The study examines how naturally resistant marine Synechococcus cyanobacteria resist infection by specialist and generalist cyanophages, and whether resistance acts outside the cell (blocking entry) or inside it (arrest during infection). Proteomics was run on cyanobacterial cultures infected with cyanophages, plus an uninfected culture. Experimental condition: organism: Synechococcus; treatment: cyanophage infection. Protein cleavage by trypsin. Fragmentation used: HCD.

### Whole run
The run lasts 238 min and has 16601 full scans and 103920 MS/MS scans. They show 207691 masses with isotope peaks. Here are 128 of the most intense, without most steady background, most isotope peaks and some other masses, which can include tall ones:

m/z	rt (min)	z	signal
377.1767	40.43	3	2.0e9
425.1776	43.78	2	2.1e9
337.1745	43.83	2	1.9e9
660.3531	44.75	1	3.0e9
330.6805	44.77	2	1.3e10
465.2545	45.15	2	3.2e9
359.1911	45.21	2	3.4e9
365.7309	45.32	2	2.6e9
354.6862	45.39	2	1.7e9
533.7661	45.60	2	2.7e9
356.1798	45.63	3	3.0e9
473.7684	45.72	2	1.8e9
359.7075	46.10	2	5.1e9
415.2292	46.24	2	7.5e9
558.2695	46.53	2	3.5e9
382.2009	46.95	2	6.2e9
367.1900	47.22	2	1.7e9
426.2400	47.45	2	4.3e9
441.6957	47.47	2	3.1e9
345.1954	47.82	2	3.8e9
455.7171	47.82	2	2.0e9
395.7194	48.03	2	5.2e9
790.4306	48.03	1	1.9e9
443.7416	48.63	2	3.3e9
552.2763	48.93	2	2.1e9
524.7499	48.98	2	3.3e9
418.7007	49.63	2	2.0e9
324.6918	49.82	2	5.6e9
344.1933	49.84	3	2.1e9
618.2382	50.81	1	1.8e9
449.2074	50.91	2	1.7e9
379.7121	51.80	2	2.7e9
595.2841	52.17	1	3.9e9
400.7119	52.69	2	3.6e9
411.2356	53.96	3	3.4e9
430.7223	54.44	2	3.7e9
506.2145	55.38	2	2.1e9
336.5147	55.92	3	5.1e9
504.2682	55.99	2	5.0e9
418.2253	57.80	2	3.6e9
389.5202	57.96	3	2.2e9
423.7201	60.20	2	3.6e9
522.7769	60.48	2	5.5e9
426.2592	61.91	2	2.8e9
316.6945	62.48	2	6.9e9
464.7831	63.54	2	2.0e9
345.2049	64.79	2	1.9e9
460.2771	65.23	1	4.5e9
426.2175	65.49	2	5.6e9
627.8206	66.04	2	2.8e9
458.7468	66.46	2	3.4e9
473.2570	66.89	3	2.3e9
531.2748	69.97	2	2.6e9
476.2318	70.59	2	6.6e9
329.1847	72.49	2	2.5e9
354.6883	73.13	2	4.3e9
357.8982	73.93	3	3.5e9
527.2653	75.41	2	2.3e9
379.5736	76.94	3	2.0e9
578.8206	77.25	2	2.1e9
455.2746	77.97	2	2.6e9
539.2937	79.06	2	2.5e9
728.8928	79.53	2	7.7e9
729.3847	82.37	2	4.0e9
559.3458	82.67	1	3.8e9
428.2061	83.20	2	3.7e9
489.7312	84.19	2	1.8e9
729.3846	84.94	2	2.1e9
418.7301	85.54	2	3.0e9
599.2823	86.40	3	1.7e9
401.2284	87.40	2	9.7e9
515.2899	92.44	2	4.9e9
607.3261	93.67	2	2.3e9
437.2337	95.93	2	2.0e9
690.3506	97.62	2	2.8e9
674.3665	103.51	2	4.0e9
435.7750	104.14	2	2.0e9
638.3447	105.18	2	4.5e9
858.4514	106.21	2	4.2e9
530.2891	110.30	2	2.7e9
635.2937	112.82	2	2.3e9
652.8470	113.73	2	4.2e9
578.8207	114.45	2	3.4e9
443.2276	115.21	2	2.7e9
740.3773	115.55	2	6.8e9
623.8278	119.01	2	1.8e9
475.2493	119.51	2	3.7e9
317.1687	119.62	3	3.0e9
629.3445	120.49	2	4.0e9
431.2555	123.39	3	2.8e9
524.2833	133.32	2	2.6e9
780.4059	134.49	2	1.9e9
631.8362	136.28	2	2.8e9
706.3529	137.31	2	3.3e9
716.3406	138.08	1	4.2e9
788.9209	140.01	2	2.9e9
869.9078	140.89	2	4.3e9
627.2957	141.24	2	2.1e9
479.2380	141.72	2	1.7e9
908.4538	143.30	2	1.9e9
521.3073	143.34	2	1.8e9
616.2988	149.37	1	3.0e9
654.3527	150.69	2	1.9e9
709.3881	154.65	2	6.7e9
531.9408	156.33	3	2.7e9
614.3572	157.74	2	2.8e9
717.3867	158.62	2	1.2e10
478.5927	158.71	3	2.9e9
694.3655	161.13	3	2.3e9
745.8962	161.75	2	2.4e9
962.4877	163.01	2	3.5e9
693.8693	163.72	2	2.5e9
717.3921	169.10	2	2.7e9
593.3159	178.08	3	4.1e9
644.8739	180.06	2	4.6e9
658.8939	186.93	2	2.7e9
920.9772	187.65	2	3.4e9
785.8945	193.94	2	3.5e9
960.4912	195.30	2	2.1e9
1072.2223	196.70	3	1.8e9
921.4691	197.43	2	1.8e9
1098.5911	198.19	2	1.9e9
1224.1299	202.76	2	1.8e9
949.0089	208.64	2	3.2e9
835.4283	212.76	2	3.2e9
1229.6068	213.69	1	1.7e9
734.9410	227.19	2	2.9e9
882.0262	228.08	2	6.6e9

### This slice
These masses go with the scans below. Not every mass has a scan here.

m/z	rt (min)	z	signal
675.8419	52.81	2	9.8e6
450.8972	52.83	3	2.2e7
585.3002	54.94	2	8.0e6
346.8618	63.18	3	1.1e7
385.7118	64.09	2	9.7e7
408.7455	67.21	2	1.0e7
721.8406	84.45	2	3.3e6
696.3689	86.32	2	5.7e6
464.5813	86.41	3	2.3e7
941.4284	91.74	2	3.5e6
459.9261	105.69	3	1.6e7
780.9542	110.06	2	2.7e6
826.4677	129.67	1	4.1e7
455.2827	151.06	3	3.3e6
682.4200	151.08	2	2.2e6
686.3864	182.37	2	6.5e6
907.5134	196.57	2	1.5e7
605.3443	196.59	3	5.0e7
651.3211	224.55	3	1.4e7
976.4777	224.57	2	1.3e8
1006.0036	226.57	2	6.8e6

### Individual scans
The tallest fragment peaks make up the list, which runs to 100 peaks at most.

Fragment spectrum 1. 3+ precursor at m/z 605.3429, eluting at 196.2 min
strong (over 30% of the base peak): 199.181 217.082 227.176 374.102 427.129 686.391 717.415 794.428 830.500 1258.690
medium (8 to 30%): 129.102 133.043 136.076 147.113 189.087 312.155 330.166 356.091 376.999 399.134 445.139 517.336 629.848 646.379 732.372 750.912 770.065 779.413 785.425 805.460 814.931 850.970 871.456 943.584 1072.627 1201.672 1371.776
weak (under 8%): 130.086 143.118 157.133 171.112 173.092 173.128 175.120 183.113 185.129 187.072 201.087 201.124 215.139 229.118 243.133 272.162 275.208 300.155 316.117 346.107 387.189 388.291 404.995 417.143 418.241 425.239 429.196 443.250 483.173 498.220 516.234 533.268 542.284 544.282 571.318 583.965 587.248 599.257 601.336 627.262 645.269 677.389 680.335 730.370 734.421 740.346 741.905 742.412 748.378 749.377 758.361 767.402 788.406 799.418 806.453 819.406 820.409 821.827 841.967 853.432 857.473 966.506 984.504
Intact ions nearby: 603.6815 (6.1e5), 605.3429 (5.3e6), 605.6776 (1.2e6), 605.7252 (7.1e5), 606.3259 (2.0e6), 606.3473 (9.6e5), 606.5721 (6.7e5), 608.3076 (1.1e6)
Best candidate: ILSELGEELLAEELKK
Match probability: 99%
Annotation: 129.102 y1-H2O, 130.086 y1-NH3, 143.118 int. LG-CO, 147.113 y1, 157.133 int. LA-CO, 171.112 int. LG, 173.092 int. AE-CO, 173.128 int. LS-CO, 183.113 int. LS-H2O, 185.129 int. LA, 187.072 int. GE, 189.087 int. SE-CO, 199.181 a2, 201.087 int. AE, 201.124 int. LS, 215.139 int. EL-CO, 217.082 int. SE, 227.176 b2, 243.133 int. EL, 275.208 y2, 300.155 int. ELG, 312.155 int. LSE-H2O, 316.117 int. GEE, 330.166 int. LSE, 387.189 int. SELG, 388.291 y3, 425.239 b4-H2O, 429.196 int. ELGE, 443.250 b4, 517.336 y4, 601.336 y10++, 629.848 y11++, 646.379 y5, 677.389 y12-H2O++, 686.391 y12++, 717.415 y6, 741.905 y13-H2O++, 742.412 y13-H2O++ M+1, 750.912 y13++, 785.425 y14-H2O++, 794.428 y14++, 830.500 y7, 841.967 y15-H2O++, 850.970 y15++, 853.432 b8-H2O, 943.584 y8, 1072.627 y9, 1201.672 y10, 1258.690 y11, 1371.776 y12

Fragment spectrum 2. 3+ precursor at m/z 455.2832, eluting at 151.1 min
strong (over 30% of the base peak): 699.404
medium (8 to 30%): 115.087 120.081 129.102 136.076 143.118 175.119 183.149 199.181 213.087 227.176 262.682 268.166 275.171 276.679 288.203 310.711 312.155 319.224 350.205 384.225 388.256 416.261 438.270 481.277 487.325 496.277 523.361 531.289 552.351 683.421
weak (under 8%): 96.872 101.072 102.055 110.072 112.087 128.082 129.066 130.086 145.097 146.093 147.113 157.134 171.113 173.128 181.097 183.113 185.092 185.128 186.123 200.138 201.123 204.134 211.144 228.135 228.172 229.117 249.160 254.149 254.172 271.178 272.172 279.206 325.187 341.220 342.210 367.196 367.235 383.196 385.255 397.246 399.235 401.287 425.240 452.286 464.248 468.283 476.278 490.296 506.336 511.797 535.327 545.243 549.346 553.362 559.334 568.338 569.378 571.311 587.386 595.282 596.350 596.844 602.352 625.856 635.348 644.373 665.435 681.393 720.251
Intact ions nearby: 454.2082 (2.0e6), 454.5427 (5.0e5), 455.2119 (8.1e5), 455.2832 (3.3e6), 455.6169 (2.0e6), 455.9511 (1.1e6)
Best candidate: VKLNPLPDVLAGK
Match probability: 99%
Annotation: 129.102 y1-H2O, 130.086 y1-NH3, 147.113 y1, 186.123 y2-H2O, 204.134 y2, 211.144 b2-NH3, 228.172 b2, 268.166 b5-NH3++, 275.171 y3, 276.679 b5++, 312.155 int. PDV, 325.187 int. LNP, 341.220 int. VLAG, 350.205 y7++, 388.256 y4, 425.240 int. LPDV, 438.270 b4-NH3, 487.325 y5, 496.277 int. PDVLA, 535.327 b5-NH3, 552.351 b5, 602.352 y6, 665.435 b6, 681.393 y7-H2O, 699.404 y7

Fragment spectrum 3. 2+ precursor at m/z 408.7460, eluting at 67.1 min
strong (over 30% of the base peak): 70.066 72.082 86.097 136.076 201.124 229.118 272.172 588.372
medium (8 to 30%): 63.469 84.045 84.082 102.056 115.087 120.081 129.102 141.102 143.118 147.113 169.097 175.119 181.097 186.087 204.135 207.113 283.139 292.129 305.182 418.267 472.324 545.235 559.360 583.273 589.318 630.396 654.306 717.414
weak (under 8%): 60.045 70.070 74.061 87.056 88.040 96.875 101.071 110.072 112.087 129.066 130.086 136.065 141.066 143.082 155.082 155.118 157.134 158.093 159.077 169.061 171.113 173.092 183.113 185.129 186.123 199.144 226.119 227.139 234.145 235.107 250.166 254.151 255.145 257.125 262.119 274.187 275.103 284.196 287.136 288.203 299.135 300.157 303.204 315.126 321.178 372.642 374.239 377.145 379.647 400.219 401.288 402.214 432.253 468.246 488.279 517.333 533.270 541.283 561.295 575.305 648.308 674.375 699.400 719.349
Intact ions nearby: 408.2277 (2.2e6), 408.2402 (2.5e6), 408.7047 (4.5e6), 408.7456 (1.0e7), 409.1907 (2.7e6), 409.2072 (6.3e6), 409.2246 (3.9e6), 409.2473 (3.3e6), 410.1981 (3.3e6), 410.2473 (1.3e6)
Best candidate: VEAVLTGK
Match probability: 99%
Annotation: 72.082 V immonium, 74.061 T immonium, 84.045 E-H2O immonium, 84.082 K-NH3 immonium, 86.097 L/I immonium, 102.056 E immonium, 129.102 y1-H2O, 130.086 y1-NH3, 147.113 y1, 186.123 y2-H2O, 201.124 a2, 204.135 y2, 229.118 b2, 250.166 y5-H2O++, 284.196 int. AVL, 300.157 b3, 305.182 y3, 418.267 y4, 517.333 y5, 588.372 y6, 699.400 y7-H2O, 717.414 y7

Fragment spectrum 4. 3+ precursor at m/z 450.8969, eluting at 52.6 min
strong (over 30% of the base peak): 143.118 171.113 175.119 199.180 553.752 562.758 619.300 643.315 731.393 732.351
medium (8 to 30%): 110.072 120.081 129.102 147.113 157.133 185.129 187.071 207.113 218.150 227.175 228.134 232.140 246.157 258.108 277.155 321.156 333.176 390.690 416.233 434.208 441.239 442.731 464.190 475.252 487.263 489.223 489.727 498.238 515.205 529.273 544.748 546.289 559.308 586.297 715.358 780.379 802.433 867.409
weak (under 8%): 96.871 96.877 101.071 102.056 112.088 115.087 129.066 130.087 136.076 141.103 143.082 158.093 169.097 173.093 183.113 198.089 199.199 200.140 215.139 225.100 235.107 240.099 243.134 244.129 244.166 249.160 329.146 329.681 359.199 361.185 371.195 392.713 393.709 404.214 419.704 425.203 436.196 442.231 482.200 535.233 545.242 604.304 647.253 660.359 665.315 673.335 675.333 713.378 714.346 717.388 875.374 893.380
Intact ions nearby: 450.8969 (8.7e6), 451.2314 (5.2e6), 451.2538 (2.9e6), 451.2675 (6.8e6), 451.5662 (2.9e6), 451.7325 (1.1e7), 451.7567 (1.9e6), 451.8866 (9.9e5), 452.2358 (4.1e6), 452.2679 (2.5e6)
Best candidate: LIEQSHGGPAEGR
Match probability: 99%
Annotation: 101.071 Q immonium, 102.056 E immonium, 110.072 H immonium, 112.088 R-NH3 immonium, 141.103 int. PA-CO, 158.093 y1-NH3, 169.097 int. PA, 175.119 y1, 187.071 int. EG, 199.180 a2, 215.139 int. IE-CO, 225.100 int. SH, 227.175 b2, 232.140 y2, 240.099 int. EQ-H2O, 243.134 int. IE, 258.108 int. EQ, 361.185 y3, 371.195 int. IEQ, 390.690 y8++, 425.203 y9-H2O++, 434.208 y9++, 482.200 int. EQSH, 489.727 y10-NH3++, 498.238 y10++, 529.273 y5, 553.752 y11-H2O++, 562.758 y11++, 586.297 y6, 619.300 y12++, 643.315 y7, 780.379 y8, 867.409 y9
Probably co-isolated: VAATPDTVK, 2+, precursor 451.25. Ions: 147.113 y1, 171.113 b2, 559.308 y5, 660.359 y6, 731.393 y7, 802.433 y8

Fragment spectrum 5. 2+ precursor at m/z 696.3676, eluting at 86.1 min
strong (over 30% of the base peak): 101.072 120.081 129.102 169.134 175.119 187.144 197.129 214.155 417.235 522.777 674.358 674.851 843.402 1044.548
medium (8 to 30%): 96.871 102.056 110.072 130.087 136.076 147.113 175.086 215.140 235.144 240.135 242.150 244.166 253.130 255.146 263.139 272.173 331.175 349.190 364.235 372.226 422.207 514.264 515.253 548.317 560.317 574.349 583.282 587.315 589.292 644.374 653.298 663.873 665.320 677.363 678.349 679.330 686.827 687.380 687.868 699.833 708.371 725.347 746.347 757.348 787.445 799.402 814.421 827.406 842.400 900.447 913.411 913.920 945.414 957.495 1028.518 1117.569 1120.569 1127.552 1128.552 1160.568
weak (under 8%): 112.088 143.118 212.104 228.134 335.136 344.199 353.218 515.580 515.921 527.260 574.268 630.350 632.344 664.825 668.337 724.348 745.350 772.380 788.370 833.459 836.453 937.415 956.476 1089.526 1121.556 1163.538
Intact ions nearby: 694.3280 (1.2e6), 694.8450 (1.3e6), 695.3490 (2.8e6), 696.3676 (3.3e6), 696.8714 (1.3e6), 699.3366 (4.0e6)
Best candidate: TIASADREIYPR
Match probability: 99%
Annotation: 102.056 E immonium, 112.088 R-NH3 immonium, 136.076 Y immonium, 175.119 y1, 187.144 a2, 197.129 b2-H2O, 215.140 b2, 255.146 y2-NH3, 272.173 y2, 349.190 b7-H2O++, 417.235 y6++, 514.264 int. DREI, 548.317 y4, 589.292 y10++, 677.363 y5, 687.868 precursor-NH3++, 827.406 b8-NH3, 833.459 y6, 957.495 b9, 1089.526 y9-NH3, 1120.569 b10, 1160.568 y10-NH3

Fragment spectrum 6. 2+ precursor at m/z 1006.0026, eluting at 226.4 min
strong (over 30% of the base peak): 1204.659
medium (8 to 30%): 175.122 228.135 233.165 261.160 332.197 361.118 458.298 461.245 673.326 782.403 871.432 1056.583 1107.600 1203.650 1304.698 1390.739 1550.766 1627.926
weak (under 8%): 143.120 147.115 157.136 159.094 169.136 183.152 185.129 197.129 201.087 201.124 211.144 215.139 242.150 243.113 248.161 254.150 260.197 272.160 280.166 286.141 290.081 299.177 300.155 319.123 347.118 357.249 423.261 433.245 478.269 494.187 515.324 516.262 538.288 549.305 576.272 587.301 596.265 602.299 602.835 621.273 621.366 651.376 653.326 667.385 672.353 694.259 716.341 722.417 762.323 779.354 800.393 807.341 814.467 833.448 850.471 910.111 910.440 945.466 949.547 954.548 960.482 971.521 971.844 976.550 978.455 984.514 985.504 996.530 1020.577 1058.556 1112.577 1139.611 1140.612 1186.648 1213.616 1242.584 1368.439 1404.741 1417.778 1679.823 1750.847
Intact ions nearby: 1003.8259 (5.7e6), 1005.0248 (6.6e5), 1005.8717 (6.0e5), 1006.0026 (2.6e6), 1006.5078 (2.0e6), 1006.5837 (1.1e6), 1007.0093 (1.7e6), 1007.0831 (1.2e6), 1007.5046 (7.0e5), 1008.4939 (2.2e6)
Best candidate: FLAEC(cam)WPSAVQALDYLK
Match probability: 99%
Annotation: 147.115 y1, 159.094 W immonium, 185.129 int. LA, 201.087 int. AE, 228.135 int. VQ, 233.165 a2, 260.197 y2, 261.160 b2, 290.081 int. EC(cam), 300.155 int. ALD, 319.123 int. C(cam)W-CO, 332.197 b3, 347.118 int. C(cam)W, 361.118 int. AEC(cam), 423.261 y3, 433.245 a4, 461.245 b4, 538.288 y4, 602.835 y11++, 621.273 b5, 651.376 y5, 722.417 y6, 779.354 a6, 807.341 b6, 833.448 y7-NH3, 850.471 y7, 949.547 y8, 1020.577 y9, 1107.600 y10, 1186.648 y11-H2O, 1204.659 y11, 1390.739 y12, 1550.766 y13, 1679.823 y14, 1750.847 y15

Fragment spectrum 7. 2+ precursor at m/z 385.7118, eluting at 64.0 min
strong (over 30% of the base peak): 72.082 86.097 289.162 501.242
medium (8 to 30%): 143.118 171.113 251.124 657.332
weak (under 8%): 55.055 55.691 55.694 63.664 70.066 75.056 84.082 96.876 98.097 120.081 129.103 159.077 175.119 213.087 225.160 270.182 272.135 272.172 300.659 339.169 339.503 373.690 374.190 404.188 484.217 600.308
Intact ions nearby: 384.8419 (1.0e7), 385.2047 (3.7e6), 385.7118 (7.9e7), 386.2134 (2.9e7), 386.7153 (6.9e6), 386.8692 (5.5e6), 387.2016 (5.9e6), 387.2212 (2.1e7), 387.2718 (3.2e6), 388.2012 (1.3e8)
Best candidate: LGVPDNR
Match probability: 99%
Annotation: 70.066 P immonium, 72.082 V immonium, 86.097 L/I immonium, 143.118 a2, 171.113 b2, 175.119 y1, 213.087 int. PD, 251.124 y4++, 270.182 b3, 272.135 y2-NH3, 289.162 y2, 300.659 y5++, 404.188 y3, 484.217 y4-NH3, 501.242 y4, 600.308 y5, 657.332 y6

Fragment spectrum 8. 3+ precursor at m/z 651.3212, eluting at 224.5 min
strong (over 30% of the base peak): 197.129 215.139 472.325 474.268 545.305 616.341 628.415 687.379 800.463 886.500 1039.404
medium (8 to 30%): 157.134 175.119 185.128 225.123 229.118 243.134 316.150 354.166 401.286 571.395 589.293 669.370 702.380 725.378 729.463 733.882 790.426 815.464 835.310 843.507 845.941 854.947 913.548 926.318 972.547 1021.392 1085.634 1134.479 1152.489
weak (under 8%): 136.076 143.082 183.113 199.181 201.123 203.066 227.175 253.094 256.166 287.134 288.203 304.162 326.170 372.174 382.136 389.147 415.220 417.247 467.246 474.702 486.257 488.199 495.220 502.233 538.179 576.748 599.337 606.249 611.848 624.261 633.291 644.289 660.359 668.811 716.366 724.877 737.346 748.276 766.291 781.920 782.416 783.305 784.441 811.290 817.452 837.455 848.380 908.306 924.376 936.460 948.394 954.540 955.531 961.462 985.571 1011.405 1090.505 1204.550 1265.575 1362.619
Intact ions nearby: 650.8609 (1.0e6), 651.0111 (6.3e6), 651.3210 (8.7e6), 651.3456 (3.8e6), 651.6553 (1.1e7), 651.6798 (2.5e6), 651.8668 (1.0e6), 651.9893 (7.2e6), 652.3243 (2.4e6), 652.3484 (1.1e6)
Best candidate: LDSGDYDC(cam)LILAAAGLER
Match probability: 99%
Annotation: 136.076 Y immonium, 143.082 int. AA, 157.134 int. LA-CO, 175.119 y1, 185.128 int. LA, 199.181 int. LI-CO, 201.123 a2, 203.066 int. DS, 227.175 int. LI, 229.118 b2, 256.166 int. LAA, 287.134 y2-NH3, 304.162 y2, 316.150 b3, 389.147 int. DC(cam)L, 417.247 y3, 474.268 y4, 488.199 b5, 502.233 int. DC(cam)LI, 545.305 y5, 616.341 y6, 669.370 y7-H2O, 687.379 y7, 748.276 b7-H2O, 766.291 b7, 800.463 y8, 908.306 b8-H2O, 913.548 y9, 926.318 b8, 1011.405 a9, 1021.392 b9-H2O, 1039.404 b9, 1134.479 b10-H2O, 1152.489 b10, 1265.575 b11
Probably co-isolated: EIELEDHIENTGVALIR, 3+, precursor 651.01. Ions: 243.134 b2, 288.203 y2, 372.174 b3, 401.286 y3, 472.325 y4, 571.395 y5, 628.415 y6, 729.463 y7, 843.507 y8, 972.547 y9, 1085.634 y10

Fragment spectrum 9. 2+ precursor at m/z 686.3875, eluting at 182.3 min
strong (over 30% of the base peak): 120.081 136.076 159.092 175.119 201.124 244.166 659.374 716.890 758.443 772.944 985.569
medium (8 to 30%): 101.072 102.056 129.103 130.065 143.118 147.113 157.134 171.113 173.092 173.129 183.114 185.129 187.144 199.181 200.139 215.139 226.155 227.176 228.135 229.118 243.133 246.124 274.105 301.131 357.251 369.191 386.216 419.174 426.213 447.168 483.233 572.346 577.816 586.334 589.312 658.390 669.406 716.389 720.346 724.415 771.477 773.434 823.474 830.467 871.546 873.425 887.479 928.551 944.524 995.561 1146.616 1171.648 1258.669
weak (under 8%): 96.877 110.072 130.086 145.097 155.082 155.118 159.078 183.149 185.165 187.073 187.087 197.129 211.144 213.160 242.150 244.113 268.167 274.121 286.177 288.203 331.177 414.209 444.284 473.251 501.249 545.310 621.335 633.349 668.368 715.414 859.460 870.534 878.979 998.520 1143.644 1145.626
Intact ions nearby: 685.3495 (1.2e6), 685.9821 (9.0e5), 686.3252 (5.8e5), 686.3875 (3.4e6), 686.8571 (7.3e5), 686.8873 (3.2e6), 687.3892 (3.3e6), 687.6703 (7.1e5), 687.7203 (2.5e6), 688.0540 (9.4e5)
Best candidate: LSWGGLVSGASLPK
Match probability: 99%
Annotation: 129.103 y1-H2O, 130.086 y1-NH3, 147.113 y1, 159.092 W immonium, 173.129 a2, 183.114 b2-H2O, 201.124 b2, 226.155 y2-H2O, 228.135 int. GGL, 244.166 y2, 301.131 int. WGG, 357.251 y3, 369.191 b3-H2O, 426.213 b4-H2O, 444.284 y4, 473.251 a5, 483.233 b5-H2O, 501.249 b5, 572.346 y6, 577.816 y12-NH3++, 586.334 y12++, 621.335 y13-NH3++, 659.374 y7, 758.443 y8, 928.551 y10, 985.569 y11, 1171.648 y12, 1258.669 y13

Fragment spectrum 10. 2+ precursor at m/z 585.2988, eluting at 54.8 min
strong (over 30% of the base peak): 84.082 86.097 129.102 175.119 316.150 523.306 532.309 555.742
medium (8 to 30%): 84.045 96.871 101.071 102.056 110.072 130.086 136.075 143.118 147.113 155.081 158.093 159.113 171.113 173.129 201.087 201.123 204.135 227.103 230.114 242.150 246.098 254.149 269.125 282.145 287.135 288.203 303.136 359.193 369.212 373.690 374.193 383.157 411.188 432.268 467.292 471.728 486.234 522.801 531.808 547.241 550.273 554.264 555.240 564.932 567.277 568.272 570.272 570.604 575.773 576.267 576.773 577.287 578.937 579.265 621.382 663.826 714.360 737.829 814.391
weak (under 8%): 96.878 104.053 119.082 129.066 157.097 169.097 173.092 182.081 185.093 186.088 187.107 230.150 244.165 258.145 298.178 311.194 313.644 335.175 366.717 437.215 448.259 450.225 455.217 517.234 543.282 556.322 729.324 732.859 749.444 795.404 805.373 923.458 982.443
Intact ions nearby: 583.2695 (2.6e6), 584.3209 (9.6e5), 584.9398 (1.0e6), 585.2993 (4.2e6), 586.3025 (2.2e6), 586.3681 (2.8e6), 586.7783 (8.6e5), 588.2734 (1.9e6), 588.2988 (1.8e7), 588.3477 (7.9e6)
Best candidate: not identified

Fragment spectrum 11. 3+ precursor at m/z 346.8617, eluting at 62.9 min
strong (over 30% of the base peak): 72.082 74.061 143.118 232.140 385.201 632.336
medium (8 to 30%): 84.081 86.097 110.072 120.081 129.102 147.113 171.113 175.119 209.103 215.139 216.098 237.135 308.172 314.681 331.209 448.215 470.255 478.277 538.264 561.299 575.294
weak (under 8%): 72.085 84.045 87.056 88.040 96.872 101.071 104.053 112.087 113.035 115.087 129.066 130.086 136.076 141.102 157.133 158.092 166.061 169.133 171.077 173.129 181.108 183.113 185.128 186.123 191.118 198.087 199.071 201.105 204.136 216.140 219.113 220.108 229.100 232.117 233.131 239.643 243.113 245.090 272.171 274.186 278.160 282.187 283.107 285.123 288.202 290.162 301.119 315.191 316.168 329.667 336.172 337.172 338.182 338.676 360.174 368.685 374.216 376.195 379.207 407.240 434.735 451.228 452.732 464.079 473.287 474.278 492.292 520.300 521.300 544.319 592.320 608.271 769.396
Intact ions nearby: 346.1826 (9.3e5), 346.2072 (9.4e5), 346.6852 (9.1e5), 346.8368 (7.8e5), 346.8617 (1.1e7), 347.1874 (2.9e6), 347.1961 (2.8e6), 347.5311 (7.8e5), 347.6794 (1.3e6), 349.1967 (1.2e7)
Best candidate: VAVHAITDGR
Match probability: 99%
Annotation: 72.082 V immonium, 74.061 T immonium, 86.097 L/I immonium, 88.040 D immonium, 110.072 H immonium, 112.087 R-NH3 immonium, 143.118 a2, 157.133 int. AI-CO, 158.092 y1-NH3, 171.113 b2, 175.119 y1, 181.108 int. HA-CO, 185.128 int. AI, 209.103 int. HA, 215.139 int. IT, 216.098 y4-NH3++, 216.140 int. IT M+1, 232.140 y2, 237.135 int. VH, 239.643 b5++, 290.162 y8+++, 308.172 int. AVH, 376.195 y7-H2O++, 379.207 int. AVHA, 385.201 y7++, 407.240 b4, 434.735 y8++, 448.215 y4, 470.255 y9++, 478.277 b5, 561.299 y5, 632.336 y6, 769.396 y7

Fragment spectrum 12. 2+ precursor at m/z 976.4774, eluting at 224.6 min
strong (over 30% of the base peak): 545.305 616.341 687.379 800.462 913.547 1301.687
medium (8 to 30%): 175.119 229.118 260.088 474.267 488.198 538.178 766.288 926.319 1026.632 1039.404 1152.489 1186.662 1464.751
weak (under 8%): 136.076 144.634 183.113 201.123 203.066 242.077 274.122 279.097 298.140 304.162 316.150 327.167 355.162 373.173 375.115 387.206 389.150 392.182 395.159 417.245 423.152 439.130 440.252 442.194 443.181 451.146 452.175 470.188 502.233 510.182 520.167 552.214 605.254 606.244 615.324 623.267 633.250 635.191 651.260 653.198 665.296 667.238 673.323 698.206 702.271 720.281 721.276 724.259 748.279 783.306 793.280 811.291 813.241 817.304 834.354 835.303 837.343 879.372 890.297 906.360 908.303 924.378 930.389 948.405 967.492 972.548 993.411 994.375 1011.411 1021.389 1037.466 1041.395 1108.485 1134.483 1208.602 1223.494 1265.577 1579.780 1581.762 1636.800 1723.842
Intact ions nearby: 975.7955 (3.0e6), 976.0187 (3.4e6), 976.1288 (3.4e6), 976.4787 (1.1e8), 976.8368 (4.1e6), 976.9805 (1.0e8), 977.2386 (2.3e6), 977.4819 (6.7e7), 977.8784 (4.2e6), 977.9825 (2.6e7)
Same neutral mass as scan 8, at another charge and at about the same time. The peaks in common include that scan's y2, y3, y4, y5, y6, y7, y8 and y9.
Best candidate: LDSGDYDC(cam)LILAAAGLER
Match probability: 99%
Annotation: 136.076 Y immonium, 175.119 y1, 201.123 a2, 203.066 int. DS, 229.118 b2, 242.077 int. DSG-H2O, 260.088 int. DSG, 274.122 int. C(cam)L, 279.097 int. DY, 298.140 b3-H2O, 304.162 y2, 316.150 b3, 355.162 b4-H2O, 373.173 b4, 375.115 int. DSGD, 387.206 int. C(cam)LI, 389.150 int. DC(cam)L, 417.245 y3, 423.152 int. SGDY, 439.130 int. YDC(cam), 451.146 int. GDYD, 470.188 b5-H2O, 474.267 y4, 488.198 b5, 502.233 int. DC(cam)LI, 545.305 y5, 552.214 int. YDC(cam)L, 616.341 y6, 623.267 a6, 633.250 b6-H2O, 651.260 b6, 687.379 y7, 748.279 b7-H2O, 766.288 b7, 800.462 y8, 908.303 b8-H2O, 913.547 y9, 926.319 b8, 1011.411 a9, 1021.389 b9-H2O, 1026.632 y10, 1039.404 b9, 1134.483 b10-H2O, 1152.489 b10, 1186.662 y11, 1265.577 b11, 1301.687 y12, 1464.751 y13, 1579.780 y14, 1636.800 y15, 1723.842 y16

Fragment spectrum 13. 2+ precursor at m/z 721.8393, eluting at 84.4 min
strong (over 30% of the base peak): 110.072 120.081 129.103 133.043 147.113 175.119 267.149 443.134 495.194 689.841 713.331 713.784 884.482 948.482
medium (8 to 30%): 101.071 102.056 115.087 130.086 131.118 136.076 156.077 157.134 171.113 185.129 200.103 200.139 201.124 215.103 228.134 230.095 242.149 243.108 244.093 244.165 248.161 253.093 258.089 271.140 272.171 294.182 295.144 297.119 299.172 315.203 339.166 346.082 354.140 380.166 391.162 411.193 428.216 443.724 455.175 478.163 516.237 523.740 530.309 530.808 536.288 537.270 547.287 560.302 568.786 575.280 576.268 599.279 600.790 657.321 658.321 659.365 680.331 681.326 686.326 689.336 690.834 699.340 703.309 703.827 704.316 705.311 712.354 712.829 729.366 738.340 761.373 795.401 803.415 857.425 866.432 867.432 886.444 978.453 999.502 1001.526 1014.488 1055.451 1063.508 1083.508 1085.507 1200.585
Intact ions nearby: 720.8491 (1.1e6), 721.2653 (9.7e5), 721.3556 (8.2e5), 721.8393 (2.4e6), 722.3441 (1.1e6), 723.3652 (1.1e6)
Best candidate: (cam)-ANHDPISDM(ox)LTR
Match probability: 65%
Annotation: 101.071 a1, 110.072 H immonium, 175.119 y1, 243.108 b2, 380.166 b3, 478.163 b4-NH3, 495.194 b4, 523.740 y9-NH3++, 536.288 y4, 568.786 y10-CH4SO++, 600.790 y10++, 689.841 precursor-CH4SO++, 712.829 precursor-H2O++, 713.331 precursor-NH3++, 738.340 y6, 884.482 y8-CH4SO, 948.482 y8, 1063.508 y9, 1200.585 y10

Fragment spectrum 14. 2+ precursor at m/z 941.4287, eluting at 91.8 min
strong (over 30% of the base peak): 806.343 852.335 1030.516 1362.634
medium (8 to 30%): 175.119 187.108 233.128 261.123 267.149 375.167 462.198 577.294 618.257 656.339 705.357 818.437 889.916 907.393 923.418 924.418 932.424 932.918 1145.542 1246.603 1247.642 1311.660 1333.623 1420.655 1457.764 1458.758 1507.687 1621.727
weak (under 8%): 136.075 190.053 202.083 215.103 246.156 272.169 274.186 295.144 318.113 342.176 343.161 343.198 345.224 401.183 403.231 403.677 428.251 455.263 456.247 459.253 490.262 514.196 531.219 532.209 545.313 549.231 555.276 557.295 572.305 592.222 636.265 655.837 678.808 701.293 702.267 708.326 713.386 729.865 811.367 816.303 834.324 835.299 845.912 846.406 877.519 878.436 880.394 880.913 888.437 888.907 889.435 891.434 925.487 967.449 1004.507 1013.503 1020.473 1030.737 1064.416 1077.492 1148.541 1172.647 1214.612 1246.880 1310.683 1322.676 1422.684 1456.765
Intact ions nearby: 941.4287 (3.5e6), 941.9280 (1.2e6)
Best candidate: PYNSSSTDPDLQSSEVR
Match probability: 99%
Annotation: 136.075 Y immonium, 175.119 y1, 202.083 int. NS, 233.128 a2, 261.123 b2, 274.186 y2, 375.167 b3, 403.231 y3, 462.198 b4, 490.262 y4, 531.219 b5-H2O, 532.209 b5-NH3, 549.231 b5, 577.294 y5, 618.257 b6-H2O, 636.265 b6, 705.357 y6, 811.367 y15++, 818.437 y7, 834.324 b8-H2O, 852.335 b8, 932.424 precursor-H2O++, 932.918 precursor-NH3++, 1030.516 y9, 1064.416 b10, 1145.542 y10, 1333.623 y12, 1420.655 y13, 1507.687 y14, 1621.727 y15

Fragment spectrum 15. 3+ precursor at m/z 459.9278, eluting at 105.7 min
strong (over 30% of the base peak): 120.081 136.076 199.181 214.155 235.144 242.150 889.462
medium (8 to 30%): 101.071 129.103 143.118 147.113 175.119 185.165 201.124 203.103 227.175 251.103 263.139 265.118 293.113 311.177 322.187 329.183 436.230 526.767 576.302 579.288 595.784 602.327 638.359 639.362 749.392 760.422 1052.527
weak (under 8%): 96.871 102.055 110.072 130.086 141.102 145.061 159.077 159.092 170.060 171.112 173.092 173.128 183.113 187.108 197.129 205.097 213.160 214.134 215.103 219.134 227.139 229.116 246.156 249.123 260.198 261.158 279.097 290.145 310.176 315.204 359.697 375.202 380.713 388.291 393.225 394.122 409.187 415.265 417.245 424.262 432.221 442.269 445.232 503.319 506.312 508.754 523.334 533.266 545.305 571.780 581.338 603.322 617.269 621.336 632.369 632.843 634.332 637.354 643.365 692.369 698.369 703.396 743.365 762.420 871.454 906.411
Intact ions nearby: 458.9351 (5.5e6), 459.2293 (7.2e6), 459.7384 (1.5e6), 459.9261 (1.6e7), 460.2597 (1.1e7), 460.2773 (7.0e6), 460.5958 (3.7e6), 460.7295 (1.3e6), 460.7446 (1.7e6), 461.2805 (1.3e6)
Best candidate: IIVYEGAEDKLK
Match probability: 99%
Annotation: 102.055 E immonium, 129.103 y1-H2O, 130.086 y1-NH3, 136.076 Y immonium, 147.113 y1, 199.181 a2, 227.175 b2, 260.198 y2, 380.713 y7++, 388.291 y3, 436.230 y8-H2O++, 445.232 y8++, 503.319 y4, 526.767 y9++, 576.302 y10++, 632.843 y11++, 703.396 y6, 760.422 y7, 871.454 y8-H2O, 889.462 y8, 1052.527 y9

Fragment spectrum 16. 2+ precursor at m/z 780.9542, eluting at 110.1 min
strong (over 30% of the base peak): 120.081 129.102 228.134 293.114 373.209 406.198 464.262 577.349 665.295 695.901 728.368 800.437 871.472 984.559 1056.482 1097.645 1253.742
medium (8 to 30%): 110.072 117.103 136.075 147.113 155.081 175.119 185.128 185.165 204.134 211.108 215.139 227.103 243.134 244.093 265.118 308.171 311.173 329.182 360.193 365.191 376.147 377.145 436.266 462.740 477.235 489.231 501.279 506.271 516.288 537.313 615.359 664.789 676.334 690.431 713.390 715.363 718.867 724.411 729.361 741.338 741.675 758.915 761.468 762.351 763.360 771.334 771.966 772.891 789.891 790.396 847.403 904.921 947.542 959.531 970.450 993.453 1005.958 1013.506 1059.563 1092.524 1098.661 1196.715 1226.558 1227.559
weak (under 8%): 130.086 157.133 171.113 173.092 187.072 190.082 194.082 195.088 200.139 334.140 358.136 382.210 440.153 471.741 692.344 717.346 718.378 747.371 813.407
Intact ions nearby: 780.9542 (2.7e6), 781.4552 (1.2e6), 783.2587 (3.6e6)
Best candidate: IGHGVILAGQVGVANR
Match probability: 99%
Annotation: 110.072 H immonium, 171.113 b2, 175.119 y1, 228.134 int. GVA, 308.171 b3, 365.191 b4, 436.266 a5, 464.262 b5, 516.288 y5, 577.349 b6, 615.359 y6, 690.431 b7, 695.901 y14++, 724.411 y15++, 761.468 b8, 800.437 y8, 871.472 y9, 984.559 y10, 1097.645 y11, 1196.715 y12, 1253.742 y13

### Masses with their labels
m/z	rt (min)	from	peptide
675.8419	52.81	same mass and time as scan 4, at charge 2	LIEQSHGGPAEGR
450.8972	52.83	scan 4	LIEQSHGGPAEGR
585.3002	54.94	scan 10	unknown
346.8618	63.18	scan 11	VAVHAITDGR
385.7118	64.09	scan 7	LGVPDNR
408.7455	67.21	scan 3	VEAVLTGK
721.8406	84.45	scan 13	(cam)-ANHDPISDM(ox)LTR (uncertain)
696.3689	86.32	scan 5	TIASADREIYPR
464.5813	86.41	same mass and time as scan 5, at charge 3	TIASADREIYPR
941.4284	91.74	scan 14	PYNSSSTDPDLQSSEVR
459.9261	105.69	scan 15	IIVYEGAEDKLK
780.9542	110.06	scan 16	IGHGVILAGQVGVANR
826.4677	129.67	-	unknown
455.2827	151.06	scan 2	VKLNPLPDVLAGK
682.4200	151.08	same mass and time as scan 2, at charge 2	VKLNPLPDVLAGK
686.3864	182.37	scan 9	LSWGGLVSGASLPK
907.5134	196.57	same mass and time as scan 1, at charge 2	ILSELGEELLAEELKK
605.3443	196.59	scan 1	ILSELGEELLAEELKK
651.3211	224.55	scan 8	LDSGDYDC(cam)LILAAAGLER
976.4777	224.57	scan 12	LDSGDYDC(cam)LILAAAGLER
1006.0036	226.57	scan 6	FLAEC(cam)WPSAVQALDYLK